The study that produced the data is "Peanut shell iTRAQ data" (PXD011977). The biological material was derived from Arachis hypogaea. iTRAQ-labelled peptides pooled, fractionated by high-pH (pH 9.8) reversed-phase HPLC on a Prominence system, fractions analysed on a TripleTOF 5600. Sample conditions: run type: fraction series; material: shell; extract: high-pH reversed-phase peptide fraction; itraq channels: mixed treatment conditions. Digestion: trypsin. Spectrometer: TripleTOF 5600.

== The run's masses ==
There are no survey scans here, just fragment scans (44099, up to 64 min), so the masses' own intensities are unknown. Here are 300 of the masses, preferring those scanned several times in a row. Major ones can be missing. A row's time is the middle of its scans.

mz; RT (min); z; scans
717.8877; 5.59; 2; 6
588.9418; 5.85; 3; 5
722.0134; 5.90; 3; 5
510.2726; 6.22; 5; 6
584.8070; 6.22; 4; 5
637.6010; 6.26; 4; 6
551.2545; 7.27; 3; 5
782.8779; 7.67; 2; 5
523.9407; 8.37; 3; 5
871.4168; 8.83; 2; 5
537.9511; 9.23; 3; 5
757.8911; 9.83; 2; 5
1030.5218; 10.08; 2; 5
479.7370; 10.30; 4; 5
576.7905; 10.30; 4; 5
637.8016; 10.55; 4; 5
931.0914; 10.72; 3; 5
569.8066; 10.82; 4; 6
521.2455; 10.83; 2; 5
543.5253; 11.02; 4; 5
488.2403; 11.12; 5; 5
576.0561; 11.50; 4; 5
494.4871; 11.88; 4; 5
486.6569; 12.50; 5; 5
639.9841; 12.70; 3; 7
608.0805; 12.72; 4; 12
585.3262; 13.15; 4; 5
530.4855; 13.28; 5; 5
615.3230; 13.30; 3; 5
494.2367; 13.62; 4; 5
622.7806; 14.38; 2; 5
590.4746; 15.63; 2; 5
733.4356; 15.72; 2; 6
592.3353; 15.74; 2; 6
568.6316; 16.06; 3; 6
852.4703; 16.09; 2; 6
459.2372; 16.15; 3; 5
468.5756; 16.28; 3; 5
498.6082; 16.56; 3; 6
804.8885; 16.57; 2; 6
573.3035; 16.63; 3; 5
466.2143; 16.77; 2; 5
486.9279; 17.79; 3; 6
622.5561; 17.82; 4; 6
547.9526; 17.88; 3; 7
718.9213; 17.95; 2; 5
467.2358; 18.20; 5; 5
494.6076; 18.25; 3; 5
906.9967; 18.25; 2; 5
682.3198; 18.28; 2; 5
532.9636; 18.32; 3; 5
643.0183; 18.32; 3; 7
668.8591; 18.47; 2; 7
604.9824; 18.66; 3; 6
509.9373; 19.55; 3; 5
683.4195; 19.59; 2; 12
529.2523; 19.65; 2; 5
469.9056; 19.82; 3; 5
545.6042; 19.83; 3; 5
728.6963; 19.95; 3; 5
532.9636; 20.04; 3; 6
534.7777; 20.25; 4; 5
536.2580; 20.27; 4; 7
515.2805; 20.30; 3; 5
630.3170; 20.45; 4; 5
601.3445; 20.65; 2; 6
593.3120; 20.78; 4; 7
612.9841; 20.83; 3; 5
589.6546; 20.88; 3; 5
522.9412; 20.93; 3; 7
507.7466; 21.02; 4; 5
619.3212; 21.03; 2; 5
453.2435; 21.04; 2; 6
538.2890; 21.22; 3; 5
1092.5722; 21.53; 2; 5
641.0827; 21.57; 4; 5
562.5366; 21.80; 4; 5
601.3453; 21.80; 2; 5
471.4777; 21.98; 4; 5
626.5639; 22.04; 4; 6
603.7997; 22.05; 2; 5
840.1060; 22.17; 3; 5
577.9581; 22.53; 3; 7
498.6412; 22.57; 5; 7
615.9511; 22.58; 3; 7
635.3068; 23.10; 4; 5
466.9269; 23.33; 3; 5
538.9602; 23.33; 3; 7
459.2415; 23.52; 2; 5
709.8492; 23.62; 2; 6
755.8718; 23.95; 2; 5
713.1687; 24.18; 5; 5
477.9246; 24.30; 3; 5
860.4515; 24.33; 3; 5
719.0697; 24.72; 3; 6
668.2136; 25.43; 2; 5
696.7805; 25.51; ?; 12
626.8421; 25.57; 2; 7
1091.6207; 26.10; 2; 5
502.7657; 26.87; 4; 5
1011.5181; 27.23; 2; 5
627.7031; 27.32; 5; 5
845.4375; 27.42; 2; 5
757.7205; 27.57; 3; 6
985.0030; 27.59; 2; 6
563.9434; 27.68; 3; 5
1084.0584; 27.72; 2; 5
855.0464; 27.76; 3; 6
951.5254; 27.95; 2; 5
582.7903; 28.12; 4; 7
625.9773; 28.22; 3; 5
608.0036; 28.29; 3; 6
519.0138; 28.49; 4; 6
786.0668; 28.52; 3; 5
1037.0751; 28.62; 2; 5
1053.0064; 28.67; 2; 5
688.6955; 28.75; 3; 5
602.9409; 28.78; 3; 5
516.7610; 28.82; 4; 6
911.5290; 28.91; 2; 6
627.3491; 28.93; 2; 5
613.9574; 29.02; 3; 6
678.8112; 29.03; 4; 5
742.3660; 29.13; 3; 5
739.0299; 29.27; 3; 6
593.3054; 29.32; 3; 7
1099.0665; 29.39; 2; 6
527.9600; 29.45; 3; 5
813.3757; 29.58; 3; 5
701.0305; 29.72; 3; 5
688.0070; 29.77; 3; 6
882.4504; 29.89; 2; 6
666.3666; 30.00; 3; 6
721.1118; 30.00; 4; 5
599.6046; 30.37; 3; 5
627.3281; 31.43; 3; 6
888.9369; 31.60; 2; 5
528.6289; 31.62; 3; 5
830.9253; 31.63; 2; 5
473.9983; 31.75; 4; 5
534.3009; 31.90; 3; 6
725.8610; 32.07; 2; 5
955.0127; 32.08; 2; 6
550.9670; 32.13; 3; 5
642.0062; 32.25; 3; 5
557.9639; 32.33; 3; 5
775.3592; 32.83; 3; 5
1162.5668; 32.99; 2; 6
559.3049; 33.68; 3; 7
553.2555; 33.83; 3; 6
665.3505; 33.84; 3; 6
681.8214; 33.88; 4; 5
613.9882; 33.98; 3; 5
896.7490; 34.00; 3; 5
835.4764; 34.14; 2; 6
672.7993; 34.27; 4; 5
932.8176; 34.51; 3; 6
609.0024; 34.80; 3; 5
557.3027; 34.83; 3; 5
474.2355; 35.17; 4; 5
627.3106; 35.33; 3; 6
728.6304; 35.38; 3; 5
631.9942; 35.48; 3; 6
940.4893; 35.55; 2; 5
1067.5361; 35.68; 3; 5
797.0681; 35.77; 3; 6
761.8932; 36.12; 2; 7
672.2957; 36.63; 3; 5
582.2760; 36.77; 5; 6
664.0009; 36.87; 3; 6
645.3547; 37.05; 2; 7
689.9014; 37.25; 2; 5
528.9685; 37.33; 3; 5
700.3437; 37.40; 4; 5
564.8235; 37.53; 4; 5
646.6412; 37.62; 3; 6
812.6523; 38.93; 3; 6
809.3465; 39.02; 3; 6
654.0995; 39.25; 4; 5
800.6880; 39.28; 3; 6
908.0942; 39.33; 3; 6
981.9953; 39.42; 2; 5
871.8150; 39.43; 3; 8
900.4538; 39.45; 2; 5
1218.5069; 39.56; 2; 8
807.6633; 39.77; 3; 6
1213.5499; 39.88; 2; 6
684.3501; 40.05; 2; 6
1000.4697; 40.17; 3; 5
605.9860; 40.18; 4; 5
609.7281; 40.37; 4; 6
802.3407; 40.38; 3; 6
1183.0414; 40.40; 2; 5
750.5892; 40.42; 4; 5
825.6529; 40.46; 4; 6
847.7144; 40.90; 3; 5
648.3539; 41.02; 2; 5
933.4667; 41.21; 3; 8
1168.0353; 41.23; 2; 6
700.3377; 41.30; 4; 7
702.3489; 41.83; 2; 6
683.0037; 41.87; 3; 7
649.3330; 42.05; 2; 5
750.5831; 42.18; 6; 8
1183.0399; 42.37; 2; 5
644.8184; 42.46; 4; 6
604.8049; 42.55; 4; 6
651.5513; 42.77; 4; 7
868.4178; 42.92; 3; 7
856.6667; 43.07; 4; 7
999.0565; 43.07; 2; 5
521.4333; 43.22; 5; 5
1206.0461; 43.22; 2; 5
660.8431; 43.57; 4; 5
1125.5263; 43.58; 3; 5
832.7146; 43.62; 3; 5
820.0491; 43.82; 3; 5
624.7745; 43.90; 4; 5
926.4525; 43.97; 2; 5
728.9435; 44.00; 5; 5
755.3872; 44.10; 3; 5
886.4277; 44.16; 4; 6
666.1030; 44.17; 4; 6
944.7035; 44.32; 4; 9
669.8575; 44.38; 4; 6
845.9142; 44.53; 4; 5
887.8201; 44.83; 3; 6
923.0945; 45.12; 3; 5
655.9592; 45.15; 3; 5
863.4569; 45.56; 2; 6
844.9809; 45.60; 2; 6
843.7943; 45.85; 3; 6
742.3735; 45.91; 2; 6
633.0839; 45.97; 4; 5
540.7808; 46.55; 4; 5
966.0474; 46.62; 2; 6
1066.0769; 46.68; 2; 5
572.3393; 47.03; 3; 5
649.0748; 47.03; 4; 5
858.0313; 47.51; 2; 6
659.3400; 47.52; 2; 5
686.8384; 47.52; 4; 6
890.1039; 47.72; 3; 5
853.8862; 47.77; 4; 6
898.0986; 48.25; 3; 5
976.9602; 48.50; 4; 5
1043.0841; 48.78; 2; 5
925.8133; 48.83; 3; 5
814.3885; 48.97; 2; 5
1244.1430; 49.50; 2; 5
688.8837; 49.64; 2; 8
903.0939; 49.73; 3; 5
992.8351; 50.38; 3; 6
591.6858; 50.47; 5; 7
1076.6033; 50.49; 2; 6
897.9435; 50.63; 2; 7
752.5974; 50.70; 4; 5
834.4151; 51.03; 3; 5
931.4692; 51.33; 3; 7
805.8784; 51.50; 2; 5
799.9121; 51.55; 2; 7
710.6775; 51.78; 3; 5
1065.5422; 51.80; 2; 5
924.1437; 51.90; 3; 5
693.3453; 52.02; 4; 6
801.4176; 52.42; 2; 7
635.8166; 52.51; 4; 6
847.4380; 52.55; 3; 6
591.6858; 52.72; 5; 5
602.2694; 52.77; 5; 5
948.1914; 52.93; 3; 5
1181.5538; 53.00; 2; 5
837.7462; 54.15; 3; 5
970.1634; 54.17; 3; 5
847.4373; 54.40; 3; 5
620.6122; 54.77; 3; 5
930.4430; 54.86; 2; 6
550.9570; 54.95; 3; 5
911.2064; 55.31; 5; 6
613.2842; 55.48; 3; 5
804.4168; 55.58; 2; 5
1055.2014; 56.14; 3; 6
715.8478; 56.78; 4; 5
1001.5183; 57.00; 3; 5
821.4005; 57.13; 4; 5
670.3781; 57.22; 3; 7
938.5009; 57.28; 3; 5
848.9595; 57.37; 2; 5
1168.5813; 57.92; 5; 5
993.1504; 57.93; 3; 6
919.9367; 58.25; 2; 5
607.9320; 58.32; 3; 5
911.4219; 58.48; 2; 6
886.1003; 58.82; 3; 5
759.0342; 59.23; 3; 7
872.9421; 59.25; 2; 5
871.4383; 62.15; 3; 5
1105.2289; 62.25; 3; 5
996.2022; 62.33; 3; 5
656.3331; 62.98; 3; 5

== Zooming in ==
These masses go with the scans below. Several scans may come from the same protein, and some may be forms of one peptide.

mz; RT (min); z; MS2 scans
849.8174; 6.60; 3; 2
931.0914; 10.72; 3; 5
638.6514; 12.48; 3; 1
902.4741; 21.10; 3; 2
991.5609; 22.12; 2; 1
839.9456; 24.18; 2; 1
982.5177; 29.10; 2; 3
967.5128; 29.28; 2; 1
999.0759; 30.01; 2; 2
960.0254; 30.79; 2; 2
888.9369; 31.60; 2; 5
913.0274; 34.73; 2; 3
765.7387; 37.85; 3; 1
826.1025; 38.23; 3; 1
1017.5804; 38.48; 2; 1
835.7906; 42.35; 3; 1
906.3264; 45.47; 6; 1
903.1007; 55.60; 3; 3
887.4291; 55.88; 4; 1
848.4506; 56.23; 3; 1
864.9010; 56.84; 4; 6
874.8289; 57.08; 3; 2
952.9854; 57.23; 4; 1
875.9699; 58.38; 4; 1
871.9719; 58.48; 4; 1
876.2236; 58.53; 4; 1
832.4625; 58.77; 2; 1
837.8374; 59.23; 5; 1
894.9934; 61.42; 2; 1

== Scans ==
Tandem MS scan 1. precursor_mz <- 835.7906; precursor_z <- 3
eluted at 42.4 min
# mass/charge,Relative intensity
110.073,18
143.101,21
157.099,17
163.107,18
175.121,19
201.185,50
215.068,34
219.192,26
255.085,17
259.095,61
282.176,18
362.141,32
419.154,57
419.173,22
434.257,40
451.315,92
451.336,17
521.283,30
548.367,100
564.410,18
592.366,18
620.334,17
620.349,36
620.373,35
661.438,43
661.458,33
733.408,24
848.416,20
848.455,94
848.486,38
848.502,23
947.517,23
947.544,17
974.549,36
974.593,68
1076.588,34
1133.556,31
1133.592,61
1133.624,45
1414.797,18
Marked peaks:
  451.315 y1
  564.410 y2
  661.458 y3
  974.593 y6
  434.257 b1
  521.283 b2
  620.349 b3
  848.455 b5
  947.544 b6
  1076.588 b7
  1133.592 b8
  1414.797 b11-H2O
  592.366 a3
Sequence: [+304.2054]-ESVIDVEGLVSVPSEPIK[+304.2054]
How sure: 0.99
From: aspartate--tRNA ligase (Ahy_A06g030553, A0A445CWQ9)

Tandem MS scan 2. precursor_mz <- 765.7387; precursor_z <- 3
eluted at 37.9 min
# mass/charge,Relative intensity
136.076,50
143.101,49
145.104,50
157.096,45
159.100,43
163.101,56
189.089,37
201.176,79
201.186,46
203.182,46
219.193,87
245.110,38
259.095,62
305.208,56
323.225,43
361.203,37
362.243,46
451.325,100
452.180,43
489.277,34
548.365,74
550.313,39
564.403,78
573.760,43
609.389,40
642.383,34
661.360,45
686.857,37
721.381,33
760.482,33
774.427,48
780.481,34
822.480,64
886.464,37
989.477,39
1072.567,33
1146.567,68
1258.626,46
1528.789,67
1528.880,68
Marked peaks:
  451.325 y1
  564.403 y2
  1146.567 b7
  686.857 b9^2
Sequence: [+304.2054]-HFQAENDILMEVIK[+304.2054]
How sure: 0.90
From: Phospholipase A-2-activating protein (Ahy_B03g068150, A0A445A8S8)

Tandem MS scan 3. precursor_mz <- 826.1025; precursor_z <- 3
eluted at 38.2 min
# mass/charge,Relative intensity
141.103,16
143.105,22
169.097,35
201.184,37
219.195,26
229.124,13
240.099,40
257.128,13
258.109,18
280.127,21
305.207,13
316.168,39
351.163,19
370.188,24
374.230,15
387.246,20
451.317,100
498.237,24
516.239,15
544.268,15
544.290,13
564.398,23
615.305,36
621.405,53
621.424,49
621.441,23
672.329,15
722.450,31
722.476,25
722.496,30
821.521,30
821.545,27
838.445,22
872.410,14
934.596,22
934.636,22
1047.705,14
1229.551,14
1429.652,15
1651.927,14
Marked peaks:
  451.317 y1
  564.398 y2
  621.424 y3
  722.476 y4
  821.545 y5
  934.636 y6
  1047.705 y7
  516.239 b5
  615.305 b6
  872.410 b8
  1429.652 b13
  280.127 b3-H2O
  351.163 b4-H2O
  498.237 b5-H2O
  672.329 internal PAFVEQ
Sequence: EAPAFVEQATEQQILVTGIK[+304.2054]
How sure: 0.99
From: ATP synthase subunit beta (Ahy_B09g099922, A0A444XW75)

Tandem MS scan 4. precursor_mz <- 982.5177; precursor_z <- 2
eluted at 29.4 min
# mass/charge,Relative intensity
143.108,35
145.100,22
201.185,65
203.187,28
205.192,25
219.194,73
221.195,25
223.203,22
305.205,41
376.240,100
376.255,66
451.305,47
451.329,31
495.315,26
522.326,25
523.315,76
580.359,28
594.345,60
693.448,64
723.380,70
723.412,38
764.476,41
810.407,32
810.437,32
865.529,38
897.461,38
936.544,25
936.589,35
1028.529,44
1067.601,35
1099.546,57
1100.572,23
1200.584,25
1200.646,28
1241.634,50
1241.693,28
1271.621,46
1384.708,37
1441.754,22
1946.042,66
Marked peaks:
  580.359 y2
  693.448 y3
  764.476 y4
  865.529 y5
  1067.601 y7
  1241.693 y9
  1441.754 y11
  376.255 b1
  523.315 b2
  594.345 b3
  810.437 b5
  897.461 b6
  1099.546 b8
  1200.584 b9
  1271.621 b10
  1384.708 b11
  495.315 a2
Sequence: [+304.2054]-AFAESSMATALEK[+304.2054]
How sure: 0.99
From: Isocitrate dehydrogenase [NADP] (Ahy_A07g032256, A0A444YCA5)

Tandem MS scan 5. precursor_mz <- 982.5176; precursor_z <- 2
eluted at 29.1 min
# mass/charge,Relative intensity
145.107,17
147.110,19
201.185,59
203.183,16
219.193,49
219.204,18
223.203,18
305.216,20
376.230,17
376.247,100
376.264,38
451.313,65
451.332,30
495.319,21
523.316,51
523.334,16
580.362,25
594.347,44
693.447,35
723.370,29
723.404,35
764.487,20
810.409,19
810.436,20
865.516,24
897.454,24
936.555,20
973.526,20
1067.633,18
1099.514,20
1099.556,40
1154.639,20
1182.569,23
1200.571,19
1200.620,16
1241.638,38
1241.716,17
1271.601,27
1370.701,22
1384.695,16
The same precursor as scan 4 and at about the same time. Shared peaks include scan 4's b8, b9, b10, b11, y2, y3, y4 and y5.
Marked peaks:
  451.313 y1
  580.362 y2
  693.447 y3
  764.487 y4
  865.516 y5
  936.555 y6
  1154.639 y8
  1241.638 y9
  1370.701 y10
  376.247 b1
  523.316 b2
  594.347 b3
  723.404 b4
  810.436 b5
  897.454 b6
  1099.556 b8
  1200.571 b9
  1271.601 b10
  1384.695 b11
  1182.569 b9-H2O
  495.319 a2
  973.526 p-H2O^2
Sequence: [+304.2054]-AFAESSMATALEK[+304.2054]
How sure: 0.99
From: Isocitrate dehydrogenase [NADP] (Ahy_A07g032256, A0A444YCA5)

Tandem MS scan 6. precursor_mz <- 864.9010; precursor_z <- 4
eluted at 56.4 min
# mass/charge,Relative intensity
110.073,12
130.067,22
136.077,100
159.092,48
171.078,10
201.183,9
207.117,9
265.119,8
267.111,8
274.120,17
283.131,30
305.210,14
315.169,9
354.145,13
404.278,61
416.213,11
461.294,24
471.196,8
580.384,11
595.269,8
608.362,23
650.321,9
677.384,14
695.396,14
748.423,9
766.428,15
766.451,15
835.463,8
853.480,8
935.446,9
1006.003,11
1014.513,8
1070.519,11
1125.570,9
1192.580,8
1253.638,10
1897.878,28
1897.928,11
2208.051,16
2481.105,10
Marked peaks: -
Sequence: unassigned

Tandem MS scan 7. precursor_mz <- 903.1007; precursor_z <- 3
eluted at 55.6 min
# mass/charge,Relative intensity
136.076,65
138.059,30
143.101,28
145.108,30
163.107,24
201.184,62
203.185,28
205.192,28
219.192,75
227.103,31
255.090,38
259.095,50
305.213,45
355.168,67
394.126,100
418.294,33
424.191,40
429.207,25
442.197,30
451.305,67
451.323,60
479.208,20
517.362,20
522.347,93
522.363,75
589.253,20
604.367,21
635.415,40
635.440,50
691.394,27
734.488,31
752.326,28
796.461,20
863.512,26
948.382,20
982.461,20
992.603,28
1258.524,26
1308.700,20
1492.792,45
Marked peaks:
  451.323 y1
  522.363 y2
  635.440 y3
  992.603 y6
  394.126 b3
  948.382 b8
  1258.524 b10
  442.197 internal PEQS
  752.326 internal PEQSFY
  136.076 immonium Y
  305.213 whole tag
Sequence: YDDLPEQSFYMVGGIEEVIAK[+304.2054]
How sure: 0.90
From: ATP synthase subunit beta (Ahy_B09g099922, A0A444XW75)

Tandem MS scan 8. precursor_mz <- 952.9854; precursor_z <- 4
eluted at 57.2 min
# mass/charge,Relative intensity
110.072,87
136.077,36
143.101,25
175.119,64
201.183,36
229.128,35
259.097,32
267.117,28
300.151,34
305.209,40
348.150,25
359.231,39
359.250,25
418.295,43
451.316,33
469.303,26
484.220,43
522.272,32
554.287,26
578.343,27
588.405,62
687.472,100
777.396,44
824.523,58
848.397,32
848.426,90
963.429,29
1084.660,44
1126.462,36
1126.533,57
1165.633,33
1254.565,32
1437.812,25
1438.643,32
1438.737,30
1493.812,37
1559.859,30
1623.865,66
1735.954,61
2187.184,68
Marked peaks:
  175.119 y1
  848.397 y8
  963.429 y9
  1254.565 y11
  418.295 b1
  588.405 b3
  687.472 b4
  824.523 b5
  469.303 b6^2
  1084.660 b7
  578.343 b8^2
  1437.812 b11
  1623.865 b13
  2187.184 b18
  229.128 y2-NH3
  110.072 immonium H
  136.077 immonium Y
  305.209 whole tag
Sequence: [+304.2054]-ILGVHIM[+15.9949]APNAGELIHEAAIALQYDASSEDIAR
How sure: 0.90
From: Dihydrolipoyl dehydrogenase (Ahy_B01g055422, A0A445AW73)

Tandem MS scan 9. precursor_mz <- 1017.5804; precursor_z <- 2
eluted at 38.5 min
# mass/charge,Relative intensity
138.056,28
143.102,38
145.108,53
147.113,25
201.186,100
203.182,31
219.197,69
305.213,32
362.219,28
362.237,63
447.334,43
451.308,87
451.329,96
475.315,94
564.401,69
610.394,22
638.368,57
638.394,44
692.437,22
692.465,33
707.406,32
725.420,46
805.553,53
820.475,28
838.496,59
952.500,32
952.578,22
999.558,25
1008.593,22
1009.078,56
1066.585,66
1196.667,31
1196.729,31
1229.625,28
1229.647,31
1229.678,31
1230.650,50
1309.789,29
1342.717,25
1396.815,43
Marked peaks:
  564.401 y2
  692.465 y3
  805.553 y4
  1309.789 y8
  1396.815 y9
  362.237 b1
  475.315 b2
  638.394 b3
  725.420 b4
  838.496 b5
  1066.585 b7
  1229.647 b8
  1342.717 b9
  707.406 b4-H2O
  820.475 b5-H2O
  610.394 a3
  1008.593 p-H2O^2
  1009.078 p-NH3^2
  305.213 whole tag
Sequence: [+304.2054]-GIYSLNNYLQIK[+304.2054]
How sure: 0.99
From: aldehyde dehydrogenase (NAD(+)) (Ahy_B01g054897, A0A445AUI1)

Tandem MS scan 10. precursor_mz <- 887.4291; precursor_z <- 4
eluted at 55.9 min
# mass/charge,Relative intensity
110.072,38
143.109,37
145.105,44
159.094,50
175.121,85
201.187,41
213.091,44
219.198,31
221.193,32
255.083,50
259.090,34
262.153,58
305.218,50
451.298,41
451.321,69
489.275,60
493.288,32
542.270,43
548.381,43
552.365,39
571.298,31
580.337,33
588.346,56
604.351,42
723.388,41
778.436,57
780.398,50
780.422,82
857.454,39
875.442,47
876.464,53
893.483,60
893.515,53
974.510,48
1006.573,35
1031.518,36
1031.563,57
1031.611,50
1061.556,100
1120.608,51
Marked peaks:
  175.121 y1
  489.275 y4
  588.346 y5
  875.442 y8
  974.510 y9
  1061.556 y10
  493.288 b2
  723.388 b4
  780.422 b5
  893.515 b6
  1006.573 b7
  1120.608 b8
  857.454 y8-H2O
Sequence: [+304.2054]-TSVMGILNLTPDSFSDGGNFQSVESAVSQVR
How sure: 0.90
From: Pterin-binding domain-containing protein (Ahy_B08g092343, A0A444Y3P7)

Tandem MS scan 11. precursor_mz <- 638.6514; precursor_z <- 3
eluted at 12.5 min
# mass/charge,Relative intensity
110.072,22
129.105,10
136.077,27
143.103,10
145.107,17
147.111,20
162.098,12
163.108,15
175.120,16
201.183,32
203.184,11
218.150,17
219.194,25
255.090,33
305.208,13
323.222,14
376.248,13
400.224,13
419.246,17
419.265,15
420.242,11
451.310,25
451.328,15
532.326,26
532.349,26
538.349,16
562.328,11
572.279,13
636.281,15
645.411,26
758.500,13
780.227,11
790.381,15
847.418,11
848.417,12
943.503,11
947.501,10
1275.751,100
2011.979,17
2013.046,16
Marked peaks:
  175.120 y1
  110.072 immonium H
  136.077 immonium Y
Sequence: SK[+304.2054]YEAAGIWYEHR
How sure: 0.60
Other contenders: [+304.2054]-DPMYRMMFSK[+304.2054] - 0.25
More than one peptide fits the precursor and some of the fragments.
From: Isocitrate dehydrogenase [NADP] (Ahy_A07g032256, A0A444YCA5), if the peptide is right

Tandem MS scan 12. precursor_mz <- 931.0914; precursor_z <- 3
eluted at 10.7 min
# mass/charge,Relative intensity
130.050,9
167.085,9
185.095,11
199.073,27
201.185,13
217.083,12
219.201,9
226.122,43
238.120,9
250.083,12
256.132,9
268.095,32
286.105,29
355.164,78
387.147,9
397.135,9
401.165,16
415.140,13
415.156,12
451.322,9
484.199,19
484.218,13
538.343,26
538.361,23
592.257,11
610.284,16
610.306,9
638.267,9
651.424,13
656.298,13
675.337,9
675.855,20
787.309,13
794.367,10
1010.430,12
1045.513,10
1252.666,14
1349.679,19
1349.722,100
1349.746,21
Marked peaks:
  451.322 y1
  538.343 y2
  651.424 y3
  1252.666 y9
  1349.722 y10
  130.050 b1
  217.083 b2
  787.309 b7
  199.073 b2-H2O
  286.105 b3-H2O
  415.140 b4-H2O
  355.164 internal EPQ
  401.165 internal SSEP
  610.284 internal PQEPSA
Sequence: [+42.0106]-SSSEPQEPSAPSSEPPSSDQSISK[+304.2054]
How sure: 0.90
From: aspartate--tRNA ligase (Ahy_A06g030553, A0A445CWQ9)

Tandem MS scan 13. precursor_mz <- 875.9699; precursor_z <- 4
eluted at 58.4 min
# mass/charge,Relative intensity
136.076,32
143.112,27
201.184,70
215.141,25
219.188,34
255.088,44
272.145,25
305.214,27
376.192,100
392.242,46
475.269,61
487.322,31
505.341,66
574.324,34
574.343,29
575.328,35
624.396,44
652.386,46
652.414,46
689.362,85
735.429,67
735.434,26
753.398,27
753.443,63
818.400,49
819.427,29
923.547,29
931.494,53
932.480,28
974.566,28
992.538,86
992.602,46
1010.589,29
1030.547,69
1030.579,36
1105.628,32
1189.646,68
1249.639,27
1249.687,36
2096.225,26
Marked peaks:
  376.192 y3
  475.269 y4
  574.324 y5
  689.362 y6
  818.400 y7
  931.494 y8
  1030.547 y9
  1189.646 y18^2
  392.242 b1
  652.386 b3
  753.443 b4
  923.547 b6
  1010.589 b7
  2096.225 b14
  487.322 b2-H2O
  735.434 b4-H2O
  624.396 a3
  215.141 internal TI
  305.214 whole tag
Sequence: [+304.2054]-SLFTIGSLPSNK[+304.2054]LEFEVVLEDVVSNR
How sure: 0.99
From: a variant or close relative of Protein argonaute (Ahy_A07g031552, A0A445C479)

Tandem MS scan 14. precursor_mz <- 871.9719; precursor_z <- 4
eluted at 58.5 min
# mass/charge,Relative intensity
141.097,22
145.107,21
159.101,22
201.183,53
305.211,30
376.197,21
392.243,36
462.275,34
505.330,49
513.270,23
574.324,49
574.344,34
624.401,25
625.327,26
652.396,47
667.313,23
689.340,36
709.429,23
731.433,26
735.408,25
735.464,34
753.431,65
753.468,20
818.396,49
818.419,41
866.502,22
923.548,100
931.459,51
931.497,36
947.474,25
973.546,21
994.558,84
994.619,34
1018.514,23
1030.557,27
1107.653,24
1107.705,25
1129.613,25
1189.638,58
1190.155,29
Marked peaks:
  376.197 y3
  574.324 y5
  818.396 y7
  931.497 y8
  1030.557 y9
  1129.613 y10
  1189.638 y18^2
  392.243 b1
  505.330 b2
  652.396 b3
  753.431 b4
  923.548 b6
  1107.653 b8
  624.401 a3
  731.433 internal PSNK[+304.2054]
  305.211 whole tag
Sequence: [+304.2054]-SLFTIGALPSNK[+304.2054]LEFEVVLEDVVSNR
How sure: 0.90
From: a variant or close relative of Protein argonaute (Ahy_A07g031552, A0A445C479)

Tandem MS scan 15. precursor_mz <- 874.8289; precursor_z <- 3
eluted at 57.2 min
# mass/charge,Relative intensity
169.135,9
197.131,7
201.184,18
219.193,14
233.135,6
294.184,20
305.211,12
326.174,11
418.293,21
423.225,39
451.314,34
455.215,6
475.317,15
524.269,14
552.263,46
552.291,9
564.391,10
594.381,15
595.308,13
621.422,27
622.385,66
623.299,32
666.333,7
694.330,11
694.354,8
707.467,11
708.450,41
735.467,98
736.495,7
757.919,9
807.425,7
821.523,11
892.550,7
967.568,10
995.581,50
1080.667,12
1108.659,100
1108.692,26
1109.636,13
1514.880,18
Marked peaks:
  451.314 y1
  564.391 y2
  621.422 y3
  708.450 y4
  821.523 y5
  1514.880 y12
  418.293 b1
  475.317 b2
  622.385 b3
  735.467 b4
  995.581 b6
  1108.659 b7
  594.381 a3
  707.467 a4
  1080.667 a7
  423.225 internal PPVE
  455.215 internal PVEE
  552.263 internal PPVEE
  623.299 internal PPVEEA
  305.211 whole tag
Sequence: [+304.2054]-LGFLPYLPPVEEAAISGLK[+304.2054]
How sure: 0.99
From: Elongation factor 1-gamma (Ahy_B08g089274, A0A444XX41)

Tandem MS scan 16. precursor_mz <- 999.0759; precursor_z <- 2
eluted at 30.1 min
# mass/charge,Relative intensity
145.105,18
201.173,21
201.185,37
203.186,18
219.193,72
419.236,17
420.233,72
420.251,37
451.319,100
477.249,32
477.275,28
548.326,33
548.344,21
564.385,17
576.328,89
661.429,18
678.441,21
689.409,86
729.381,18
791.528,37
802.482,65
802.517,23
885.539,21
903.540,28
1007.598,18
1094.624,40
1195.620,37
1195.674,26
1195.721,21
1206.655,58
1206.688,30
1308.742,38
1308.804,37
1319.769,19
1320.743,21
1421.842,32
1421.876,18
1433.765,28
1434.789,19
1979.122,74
Marked peaks:
  451.319 y1
  678.441 y3
  791.528 y4
  1007.598 y6
  1094.624 y7
  1195.674 y8
  1308.742 y9
  1421.842 y10
  420.233 b1
  477.249 b2
  576.328 b3
  689.409 b4
  802.482 b5
  903.540 b6
  1206.655 b9
  1433.765 b11
  661.429 y3-NH3
  885.539 b6-H2O
  548.326 a3
Sequence: [+304.2054]-DGVILTSTDLNIK[+304.2054]
How sure: 0.99
From: Uncharacterized protein (Ahy_A05g023619, A0A445D4A2)

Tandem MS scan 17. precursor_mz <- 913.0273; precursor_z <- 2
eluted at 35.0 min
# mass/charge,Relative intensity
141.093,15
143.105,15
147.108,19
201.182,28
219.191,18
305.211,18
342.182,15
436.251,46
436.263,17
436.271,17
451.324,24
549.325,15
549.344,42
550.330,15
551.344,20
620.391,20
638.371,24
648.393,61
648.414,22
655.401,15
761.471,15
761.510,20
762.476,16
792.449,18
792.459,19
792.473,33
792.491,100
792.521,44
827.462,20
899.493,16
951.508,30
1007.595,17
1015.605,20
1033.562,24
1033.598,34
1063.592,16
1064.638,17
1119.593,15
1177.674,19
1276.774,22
Marked peaks:
  451.324 y1
  1007.595 y6
  1276.774 y9
  549.344 b2
  648.414 b3
  1015.605 b7-H2O
Sequence: [+304.2054]-MLVIGSQPPFK[+304.2054]
How sure: 0.99
From: Elongation factor 1-gamma (Ahy_B08g089274, A0A444XX41)

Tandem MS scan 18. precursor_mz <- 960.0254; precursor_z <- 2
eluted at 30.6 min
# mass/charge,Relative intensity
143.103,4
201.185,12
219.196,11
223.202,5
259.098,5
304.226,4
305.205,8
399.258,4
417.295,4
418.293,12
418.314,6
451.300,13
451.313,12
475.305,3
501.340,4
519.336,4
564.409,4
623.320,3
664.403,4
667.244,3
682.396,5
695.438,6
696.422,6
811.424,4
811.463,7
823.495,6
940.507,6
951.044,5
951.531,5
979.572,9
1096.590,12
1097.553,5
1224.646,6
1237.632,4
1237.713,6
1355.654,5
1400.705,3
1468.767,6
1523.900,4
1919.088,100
Marked peaks:
  451.313 y1
  564.409 y2
  695.438 y3
  823.495 y4
  979.572 y6
  1400.705 y9
  418.293 b1
  519.336 b2
  682.396 b3
  811.463 b4
  940.507 b5
  1096.590 b7
  1224.646 b8
  1355.654 b9
  1468.767 b10
  501.340 b2-H2O
  664.403 b3-H2O
  951.044 p-H2O^2
  951.531 p-NH3^2
Sequence: [+304.2054]-LTYEEGVQMLK[+304.2054]
How sure: 0.99
From: aspartate--tRNA ligase (Ahy_A06g030553, A0A445CWQ9)

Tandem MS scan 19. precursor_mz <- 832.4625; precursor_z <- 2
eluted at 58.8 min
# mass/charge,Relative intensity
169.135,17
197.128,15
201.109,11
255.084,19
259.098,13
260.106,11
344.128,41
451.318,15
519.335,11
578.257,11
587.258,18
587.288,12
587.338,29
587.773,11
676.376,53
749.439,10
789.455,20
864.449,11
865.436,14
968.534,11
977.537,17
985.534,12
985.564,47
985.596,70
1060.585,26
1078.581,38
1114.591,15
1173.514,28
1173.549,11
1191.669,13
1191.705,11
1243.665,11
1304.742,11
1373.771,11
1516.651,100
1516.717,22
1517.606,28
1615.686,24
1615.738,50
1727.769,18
Marked peaks:
  749.439 b4
  864.449 b5
  977.537 b6
  1078.581 b7
  1191.669 b8
  1304.742 b9
  1060.585 b7-H2O
Sequence: [+304.2054]-ETLTDLTIIEVL
How sure: 0.80
From: Lipoxygenase (Ahy_A09g045482, A0A445BMH6), if the peptide is right

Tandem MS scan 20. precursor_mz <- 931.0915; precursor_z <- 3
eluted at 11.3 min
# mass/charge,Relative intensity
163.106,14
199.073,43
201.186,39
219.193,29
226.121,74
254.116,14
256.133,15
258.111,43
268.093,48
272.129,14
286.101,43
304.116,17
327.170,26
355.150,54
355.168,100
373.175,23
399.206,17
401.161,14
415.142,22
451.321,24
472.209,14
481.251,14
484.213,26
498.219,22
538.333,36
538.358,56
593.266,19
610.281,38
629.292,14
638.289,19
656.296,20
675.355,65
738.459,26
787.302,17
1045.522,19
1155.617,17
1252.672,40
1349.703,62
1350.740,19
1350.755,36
Same precursor as scan 12. Recurring here: scan 12's b7, y1, y9 and y10.
Marked peaks:
  451.321 y1
  538.358 y2
  738.459 y4
  1155.617 y8
  1252.672 y9
  1349.703 y10
  675.355 y10^2
  304.116 b3
  787.302 b7
  199.073 b2-H2O
  286.101 b3-H2O
  415.142 b4-H2O
  498.219 internal PSSEP
  610.281 internal PQEPSA
Sequence: [+42.0106]-SSSEPQEPSAPSSEPPSSDQSISK[+304.2054]
How sure: 0.90
From: aspartate--tRNA ligase (Ahy_A06g030553, A0A445CWQ9)

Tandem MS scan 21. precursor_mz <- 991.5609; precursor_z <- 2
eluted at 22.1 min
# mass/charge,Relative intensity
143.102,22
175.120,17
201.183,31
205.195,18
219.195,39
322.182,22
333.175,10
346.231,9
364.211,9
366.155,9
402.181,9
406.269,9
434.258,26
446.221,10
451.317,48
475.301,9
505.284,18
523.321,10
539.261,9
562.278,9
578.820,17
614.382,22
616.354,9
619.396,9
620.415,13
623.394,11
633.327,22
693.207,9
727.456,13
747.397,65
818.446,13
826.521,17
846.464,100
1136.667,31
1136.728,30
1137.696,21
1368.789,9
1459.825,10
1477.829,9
Marked peaks:
  451.317 y1
  614.382 y2
  727.456 y3
  826.521 y4
  434.258 b1
  505.284 b2
  747.397 b4
  846.464 b5
  1368.789 b11
  523.321 internal PAAAVL
Sequence: [+304.2054]-EAQNVPAAAVLYK[+304.2054]
How sure: 0.99
From: Malonyl-CoA:ACP transacylase (MAT) domain-containing protein (Ahy_A01g004327, A0A445EVS9)

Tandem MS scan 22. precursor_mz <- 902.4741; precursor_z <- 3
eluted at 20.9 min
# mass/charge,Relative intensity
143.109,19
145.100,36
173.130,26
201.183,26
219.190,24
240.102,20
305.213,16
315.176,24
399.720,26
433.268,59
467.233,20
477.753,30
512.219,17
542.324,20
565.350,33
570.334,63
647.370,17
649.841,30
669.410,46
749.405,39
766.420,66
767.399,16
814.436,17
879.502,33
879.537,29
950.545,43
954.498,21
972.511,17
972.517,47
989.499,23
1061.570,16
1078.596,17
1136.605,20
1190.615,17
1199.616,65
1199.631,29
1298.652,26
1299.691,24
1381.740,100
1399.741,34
Marked peaks:
  565.350 y2
  879.537 y5
  950.545 y6
  1078.596 y7
  433.268 b1
  570.334 b2
  669.410 b3
  399.720 b4^2
  972.511 b6
  1199.631 b9
  1399.741 b11
  814.436 b13^2
  749.405 y4-NH3
  1061.570 y7-NH3
  1190.615 y8-NH3
  954.498 b6-H2O
  477.753 b6-H2O^2
  1381.740 b11-H2O
  305.213 whole tag
Sequence: [+304.2054]-QHVESSLGGVTVEQAISNNK[+304.2054]
How sure: 0.99
From: Lipoxygenase (Ahy_A09g045482, A0A445BMH6)

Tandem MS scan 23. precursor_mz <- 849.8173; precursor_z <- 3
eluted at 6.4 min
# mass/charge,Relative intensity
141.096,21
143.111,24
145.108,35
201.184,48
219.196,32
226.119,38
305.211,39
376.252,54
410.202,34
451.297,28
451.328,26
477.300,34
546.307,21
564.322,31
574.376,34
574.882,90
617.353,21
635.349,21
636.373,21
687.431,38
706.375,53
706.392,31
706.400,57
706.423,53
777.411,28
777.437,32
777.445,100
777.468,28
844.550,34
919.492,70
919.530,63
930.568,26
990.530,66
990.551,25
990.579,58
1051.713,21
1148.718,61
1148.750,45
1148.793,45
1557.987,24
Marked peaks:
  1051.713 y4
  1148.750 y5
  574.882 y5^2
  687.431 y7^2
  1557.987 y9
  376.252 b1
  477.300 b2
  564.322 b3
  706.400 b5
  777.445 b6
  919.530 b8
  990.551 b9
  617.353 b4-H2O
  410.202 internal PSPQ
  305.211 whole tag
Sequence: [+304.2054]-ATSAAAAAAPSPQPPAK[+304.2054]K[+304.2054]
How sure: 0.99
From: ATP synthase subunit beta (Ahy_B09g099922, A0A444XW75)

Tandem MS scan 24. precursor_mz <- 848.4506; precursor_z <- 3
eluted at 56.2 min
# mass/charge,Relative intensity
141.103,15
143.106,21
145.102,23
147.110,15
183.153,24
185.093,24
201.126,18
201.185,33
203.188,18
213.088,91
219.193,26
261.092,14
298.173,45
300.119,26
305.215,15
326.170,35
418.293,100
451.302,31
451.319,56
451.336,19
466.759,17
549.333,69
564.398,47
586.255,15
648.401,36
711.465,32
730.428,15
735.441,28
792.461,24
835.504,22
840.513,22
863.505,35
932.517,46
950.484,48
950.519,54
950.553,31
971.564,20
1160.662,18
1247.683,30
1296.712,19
Marked peaks:
  451.319 y1
  564.398 y2
  711.465 y3
  840.513 y4
  971.564 y5
  1296.712 y8
  418.293 b1
  549.333 b2
  648.401 b3
  735.441 b4
  792.461 b5
  863.505 b6
  950.519 b7
  1160.662 b9
  1247.683 b10
  932.517 b7-H2O
  185.093 internal SP
  213.088 internal PD
  298.173 internal SPL
  300.119 internal SPD
  326.170 internal PDI
  586.255 internal PDIME
Sequence: [+304.2054]-LMVSGASPLSPDIMEFLK[+304.2054]
How sure: 0.99
From: Long-chain-fatty-acid--CoA ligase (Ahy_B05g078614, A0A444Z7I1)

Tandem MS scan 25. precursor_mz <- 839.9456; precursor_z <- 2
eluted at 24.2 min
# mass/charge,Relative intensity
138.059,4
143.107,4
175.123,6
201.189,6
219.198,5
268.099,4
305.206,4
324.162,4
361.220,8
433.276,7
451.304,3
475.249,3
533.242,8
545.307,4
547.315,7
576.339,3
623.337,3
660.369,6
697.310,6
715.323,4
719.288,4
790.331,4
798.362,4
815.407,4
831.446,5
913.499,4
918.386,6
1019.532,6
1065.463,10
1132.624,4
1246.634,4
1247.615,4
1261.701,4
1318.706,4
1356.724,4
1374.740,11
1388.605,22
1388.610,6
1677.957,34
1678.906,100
Marked peaks:
  361.220 y3
  1019.532 y9
  1132.624 y10
  433.276 b1
  547.315 b2
  1318.706 b9
  831.446 p-NH3^2
Sequence: [+304.2054]-QNLSLTELDVSR
How sure: 0.90
From: Phospholipase A-2-activating protein (Ahy_B03g068150, A0A445A8S8)

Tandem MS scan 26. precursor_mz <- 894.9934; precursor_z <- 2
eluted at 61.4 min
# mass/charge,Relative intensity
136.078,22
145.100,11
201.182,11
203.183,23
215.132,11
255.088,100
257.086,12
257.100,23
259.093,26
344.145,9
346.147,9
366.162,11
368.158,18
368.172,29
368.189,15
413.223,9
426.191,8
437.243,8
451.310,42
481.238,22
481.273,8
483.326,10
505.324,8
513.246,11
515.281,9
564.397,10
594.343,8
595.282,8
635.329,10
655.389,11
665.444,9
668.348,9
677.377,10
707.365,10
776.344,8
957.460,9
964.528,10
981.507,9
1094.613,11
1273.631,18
Marked peaks: -
Sequence: no peptide assigned

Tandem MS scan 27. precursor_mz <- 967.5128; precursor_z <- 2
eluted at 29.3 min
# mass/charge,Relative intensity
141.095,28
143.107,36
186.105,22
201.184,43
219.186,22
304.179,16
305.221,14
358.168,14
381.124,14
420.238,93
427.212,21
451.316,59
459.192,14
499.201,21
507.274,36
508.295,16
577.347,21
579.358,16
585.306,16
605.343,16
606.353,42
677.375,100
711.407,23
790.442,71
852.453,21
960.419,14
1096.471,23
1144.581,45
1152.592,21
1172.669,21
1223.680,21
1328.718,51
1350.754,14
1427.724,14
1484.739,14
Marked peaks:
  451.316 y1
  711.407 y3
  1144.581 y8
  1328.718 y10
  420.238 b1
  507.274 b2
  677.375 b4
  1223.680 b10
Sequence: [+304.2054]-DSVAIGSFAAMEK[+304.2054]
How sure: 0.99
From: Subtilisin-like protease SBT1.7 (Ahy_A01g003473, A0A445ETI5)

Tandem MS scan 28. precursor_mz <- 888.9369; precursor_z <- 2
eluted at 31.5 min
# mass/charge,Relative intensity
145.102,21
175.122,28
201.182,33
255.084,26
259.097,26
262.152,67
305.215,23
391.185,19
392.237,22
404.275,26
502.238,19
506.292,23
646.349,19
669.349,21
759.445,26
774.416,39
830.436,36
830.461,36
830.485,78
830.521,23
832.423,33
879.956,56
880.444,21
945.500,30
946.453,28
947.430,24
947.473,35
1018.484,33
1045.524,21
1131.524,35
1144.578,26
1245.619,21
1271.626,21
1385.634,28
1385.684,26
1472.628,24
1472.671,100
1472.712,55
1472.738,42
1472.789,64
Marked peaks:
  175.122 y1
  262.152 y2
  646.349 y6
  759.445 y7
  830.461 y8
  945.500 y9
  1271.626 y11
  1385.684 y12
  392.237 b1
  506.292 b2
  669.349 b3
  832.423 b4
  947.430 b5
  1018.484 b6
  879.956 p-H2O^2
  880.444 p-NH3^2
  305.215 whole tag
Sequence: [+304.2054]-SNYYDALLAAESR
How sure: 0.99
From: Ribonuclease (Ahy_B03g063846, A0A444ZY78)

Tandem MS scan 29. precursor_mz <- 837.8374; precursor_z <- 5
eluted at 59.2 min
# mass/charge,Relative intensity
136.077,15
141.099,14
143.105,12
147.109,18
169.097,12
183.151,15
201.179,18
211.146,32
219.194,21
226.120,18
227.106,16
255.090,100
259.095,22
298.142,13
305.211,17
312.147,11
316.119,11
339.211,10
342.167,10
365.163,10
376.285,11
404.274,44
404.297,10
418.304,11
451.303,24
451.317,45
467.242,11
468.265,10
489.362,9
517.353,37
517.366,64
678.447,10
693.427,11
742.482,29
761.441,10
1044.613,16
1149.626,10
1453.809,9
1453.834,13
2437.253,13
Marked peaks:
  451.317 y1
  678.447 y4
  1453.834 y10
  2437.253 y18
  404.274 b1
  517.366 b2
  742.482 b4
  376.285 a1
  489.362 a2
  136.077 immonium Y
  305.211 whole tag
Sequence: [+304.2054]-VIPQLQSALPLVGQTEFNTFEDVRDLYEGGIK[+304.2054]
How sure: 0.60
From: a variant or close relative of Lipoxygenase (Ahy_A09g045482, A0A445BMH6), if the peptide is right

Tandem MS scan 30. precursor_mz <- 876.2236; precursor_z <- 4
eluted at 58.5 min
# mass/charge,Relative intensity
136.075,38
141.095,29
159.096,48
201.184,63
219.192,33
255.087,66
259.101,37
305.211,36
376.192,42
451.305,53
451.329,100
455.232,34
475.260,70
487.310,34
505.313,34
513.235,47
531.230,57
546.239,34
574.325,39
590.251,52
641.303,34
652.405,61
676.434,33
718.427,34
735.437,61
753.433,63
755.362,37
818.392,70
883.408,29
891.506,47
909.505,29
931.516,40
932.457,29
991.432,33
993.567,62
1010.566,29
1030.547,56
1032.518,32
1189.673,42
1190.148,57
Marked peaks:
  376.192 y3
  475.260 y4
  574.325 y5
  818.392 y7
  1030.547 y9
  753.433 b4
  1010.566 b7
  487.310 b2-H2O
  735.437 b4-H2O
  305.211 whole tag
Sequence: [+304.2054]-SLFTIGSLPSNK[+304.2054]LEFEVVLEDVVSNR as its M+1 isotope
How sure: 0.50
Other contenders: [+304.2054]-SLFTIGSLPSN[+0.9840]K[+304.2054]LEFEVVLEDVVSNR - 0.30
Deamidation and a 13C precursor both add about 1 Da.
From: a variant or close relative of Protein argonaute (Ahy_A07g031552, A0A445C479)

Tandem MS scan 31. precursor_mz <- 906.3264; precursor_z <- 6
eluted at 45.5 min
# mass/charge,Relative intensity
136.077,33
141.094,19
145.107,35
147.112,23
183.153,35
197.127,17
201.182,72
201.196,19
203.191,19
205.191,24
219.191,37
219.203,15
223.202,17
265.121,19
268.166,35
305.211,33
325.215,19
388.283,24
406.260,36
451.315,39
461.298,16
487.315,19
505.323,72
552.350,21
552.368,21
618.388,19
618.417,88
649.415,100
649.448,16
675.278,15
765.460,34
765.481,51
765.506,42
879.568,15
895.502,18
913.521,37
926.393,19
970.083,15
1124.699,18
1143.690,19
Marked peaks:
  451.315 y1
  552.368 y2
  649.415 y3
  325.215 y3^2
  913.521 y5
  406.260 b1
  505.323 b2
  618.417 b3
  765.481 b4
  970.083 b12^2
  895.502 y5-H2O
  487.315 b2-H2O
  197.127 internal PV
  268.166 internal PVA
  136.077 immonium Y
  305.211 whole tag
Sequence: [+304.2054]-TVLFLQNDGTLK[+304.2054]PVAIELSK[+304.2054]PNPQGDNYGPISTVYTPTK[+304.2054]
How sure: 0.60
From: Lipoxygenase (Ahy_A09g045482, A0A445BMH6), if the peptide is right

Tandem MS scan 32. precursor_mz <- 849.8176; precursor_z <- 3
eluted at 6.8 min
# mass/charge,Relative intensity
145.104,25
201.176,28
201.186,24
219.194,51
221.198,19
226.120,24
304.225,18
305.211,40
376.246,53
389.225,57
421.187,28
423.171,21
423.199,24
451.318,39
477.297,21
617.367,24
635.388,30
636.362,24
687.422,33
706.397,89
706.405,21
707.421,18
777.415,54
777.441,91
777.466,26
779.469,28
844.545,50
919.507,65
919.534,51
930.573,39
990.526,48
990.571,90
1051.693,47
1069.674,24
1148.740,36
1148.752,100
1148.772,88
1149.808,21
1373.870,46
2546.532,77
The same precursor as scan 23 and at about the same time. Shared peaks include that scan's b1, b2, b5, b6, b9, y4 and y5.
Marked peaks:
  451.318 y1
  1051.693 y4
  1148.752 y5
  1373.870 y7
  779.469 y9^2
  376.246 b1
  477.297 b2
  706.405 b5
  777.441 b6
  919.507 b8
  990.571 b9
  617.367 b4-H2O
  305.211 whole tag
Sequence: [+304.2054]-ATSAAAAAAPSPQPPAK[+304.2054]K[+304.2054]
How sure: 0.99
From: ATP synthase subunit beta (Ahy_B09g099922, A0A444XW75)

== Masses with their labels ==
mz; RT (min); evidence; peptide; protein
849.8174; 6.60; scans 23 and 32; [+304.2054]-ATSAAAAAAPSPQPPAK[+304.2054]K[+304.2054]; ATP synthase subunit beta (A0A444XW75)
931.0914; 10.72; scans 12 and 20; [+42.0106]-SSSEPQEPSAPSSEPPSSDQSISK[+304.2054]; aspartate--tRNA ligase (A0A445CWQ9)
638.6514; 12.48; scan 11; SK[+304.2054]YEAAGIWYEHR (uncertain); Isocitrate dehydrogenase [NADP] (A0A444YCA5), if the peptide is right
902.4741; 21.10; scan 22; [+304.2054]-QHVESSLGGVTVEQAISNNK[+304.2054]; Lipoxygenase (A0A445BMH6)
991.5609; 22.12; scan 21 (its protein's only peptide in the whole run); [+304.2054]-EAQNVPAAAVLYK[+304.2054]; Malonyl-CoA:ACP transacylase (MAT) domain-containing protein (A0A445EVS9) (rests on one peptide)
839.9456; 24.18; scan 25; [+304.2054]-QNLSLTELDVSR; Phospholipase A-2-activating protein (A0A445A8S8)
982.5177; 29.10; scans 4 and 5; [+304.2054]-AFAESSMATALEK[+304.2054]; Isocitrate dehydrogenase [NADP] (A0A444YCA5)
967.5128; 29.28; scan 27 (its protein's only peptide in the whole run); [+304.2054]-DSVAIGSFAAMEK[+304.2054]; Subtilisin-like protease SBT1.7 (A0A445ETI5) (rests on one peptide)
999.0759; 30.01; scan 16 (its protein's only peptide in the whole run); [+304.2054]-DGVILTSTDLNIK[+304.2054]; Uncharacterized protein (A0A445D4A2) (rests on one peptide)
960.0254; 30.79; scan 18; [+304.2054]-LTYEEGVQMLK[+304.2054]; aspartate--tRNA ligase (A0A445CWQ9)
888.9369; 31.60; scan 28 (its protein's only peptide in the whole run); [+304.2054]-SNYYDALLAAESR; Ribonuclease (A0A444ZY78) (rests on one peptide)
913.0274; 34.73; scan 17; [+304.2054]-MLVIGSQPPFK[+304.2054]; Elongation factor 1-gamma (A0A444XX41)
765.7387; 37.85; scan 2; [+304.2054]-HFQAENDILMEVIK[+304.2054]; Phospholipase A-2-activating protein (A0A445A8S8)
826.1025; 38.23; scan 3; EAPAFVEQATEQQILVTGIK[+304.2054]; ATP synthase subunit beta (A0A444XW75)
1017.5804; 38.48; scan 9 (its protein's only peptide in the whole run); [+304.2054]-GIYSLNNYLQIK[+304.2054]; aldehyde dehydrogenase (NAD(+)) (A0A445AUI1) (rests on one peptide)
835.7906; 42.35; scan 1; [+304.2054]-ESVIDVEGLVSVPSEPIK[+304.2054]; aspartate--tRNA ligase (A0A445CWQ9)
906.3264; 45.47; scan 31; [+304.2054]-TVLFLQNDGTLK[+304.2054]PVAIELSK[+304.2054]PNPQGDNYGPISTVYTPTK[+304.2054] (uncertain); Lipoxygenase (A0A445BMH6), if the peptide is right
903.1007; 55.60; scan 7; YDDLPEQSFYMVGGIEEVIAK[+304.2054]; ATP synthase subunit beta (A0A444XW75)
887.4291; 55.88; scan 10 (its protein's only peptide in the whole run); [+304.2054]-TSVMGILNLTPDSFSDGGNFQSVESAVSQVR; Pterin-binding domain-containing protein (A0A444Y3P7) (rests on one peptide)
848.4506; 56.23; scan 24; [+304.2054]-LMVSGASPLSPDIMEFLK[+304.2054]; Long-chain-fatty-acid--CoA ligase (A0A444Z7I1)
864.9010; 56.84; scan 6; unknown; -
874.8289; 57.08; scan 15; [+304.2054]-LGFLPYLPPVEEAAISGLK[+304.2054]; Elongation factor 1-gamma (A0A444XX41)
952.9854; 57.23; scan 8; [+304.2054]-ILGVHIM[+15.9949]APNAGELIHEAAIALQYDASSEDIAR; Dihydrolipoyl dehydrogenase (A0A445AW73)
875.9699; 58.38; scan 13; [+304.2054]-SLFTIGSLPSNK[+304.2054]LEFEVVLEDVVSNR; a variant or close relative of Protein argonaute (A0A445C479)
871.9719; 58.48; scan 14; [+304.2054]-SLFTIGALPSNK[+304.2054]LEFEVVLEDVVSNR; a variant or close relative of Protein argonaute (A0A445C479)
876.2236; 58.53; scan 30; [+304.2054]-SLFTIGSLPSNK[+304.2054]LEFEVVLEDVVSNR as its M+1 isotope (uncertain); a variant or close relative of Protein argonaute (A0A445C479)
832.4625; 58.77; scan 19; [+304.2054]-ETLTDLTIIEVL (uncertain); Lipoxygenase (A0A445BMH6), if the peptide is right
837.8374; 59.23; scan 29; [+304.2054]-VIPQLQSALPLVGQTEFNTFEDVRDLYEGGIK[+304.2054] (uncertain); a variant or close relative of Lipoxygenase (A0A445BMH6), if the peptide is right
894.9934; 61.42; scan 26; unknown; -

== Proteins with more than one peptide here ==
- Scans 1, 12, 18 and 20: 3 peptides of aspartate--tRNA ligase (Ahy_A06g030553, A0A445CWQ9). These scans cover residues 2-25, 152-169 and 391-401 of its 546 residues.
- Scans 2 and 25: 2 peptides of Phospholipase A-2-activating protein (Ahy_B03g068150, A0A445A8S8). These scans cover residues 607-618 and 680-693 of its 846 residues.
- Scans 3, 7, 23 and 32: 3 peptides of ATP synthase subunit beta (Ahy_B09g099922, A0A444XW75). These scans cover residues 54-71, 208-227 and 540-560 of its 570 residues.
- Scans 13, 14 and 30: 2 peptides of Protein argonaute (Ahy_A07g031552, A0A445C479) or of its close relatives.
- Scans 15 and 17: 2 peptides of Elongation factor 1-gamma (Ahy_B08g089274, A0A444XX41). These scans cover residues 141-159 and 371-381 of its 445 residues.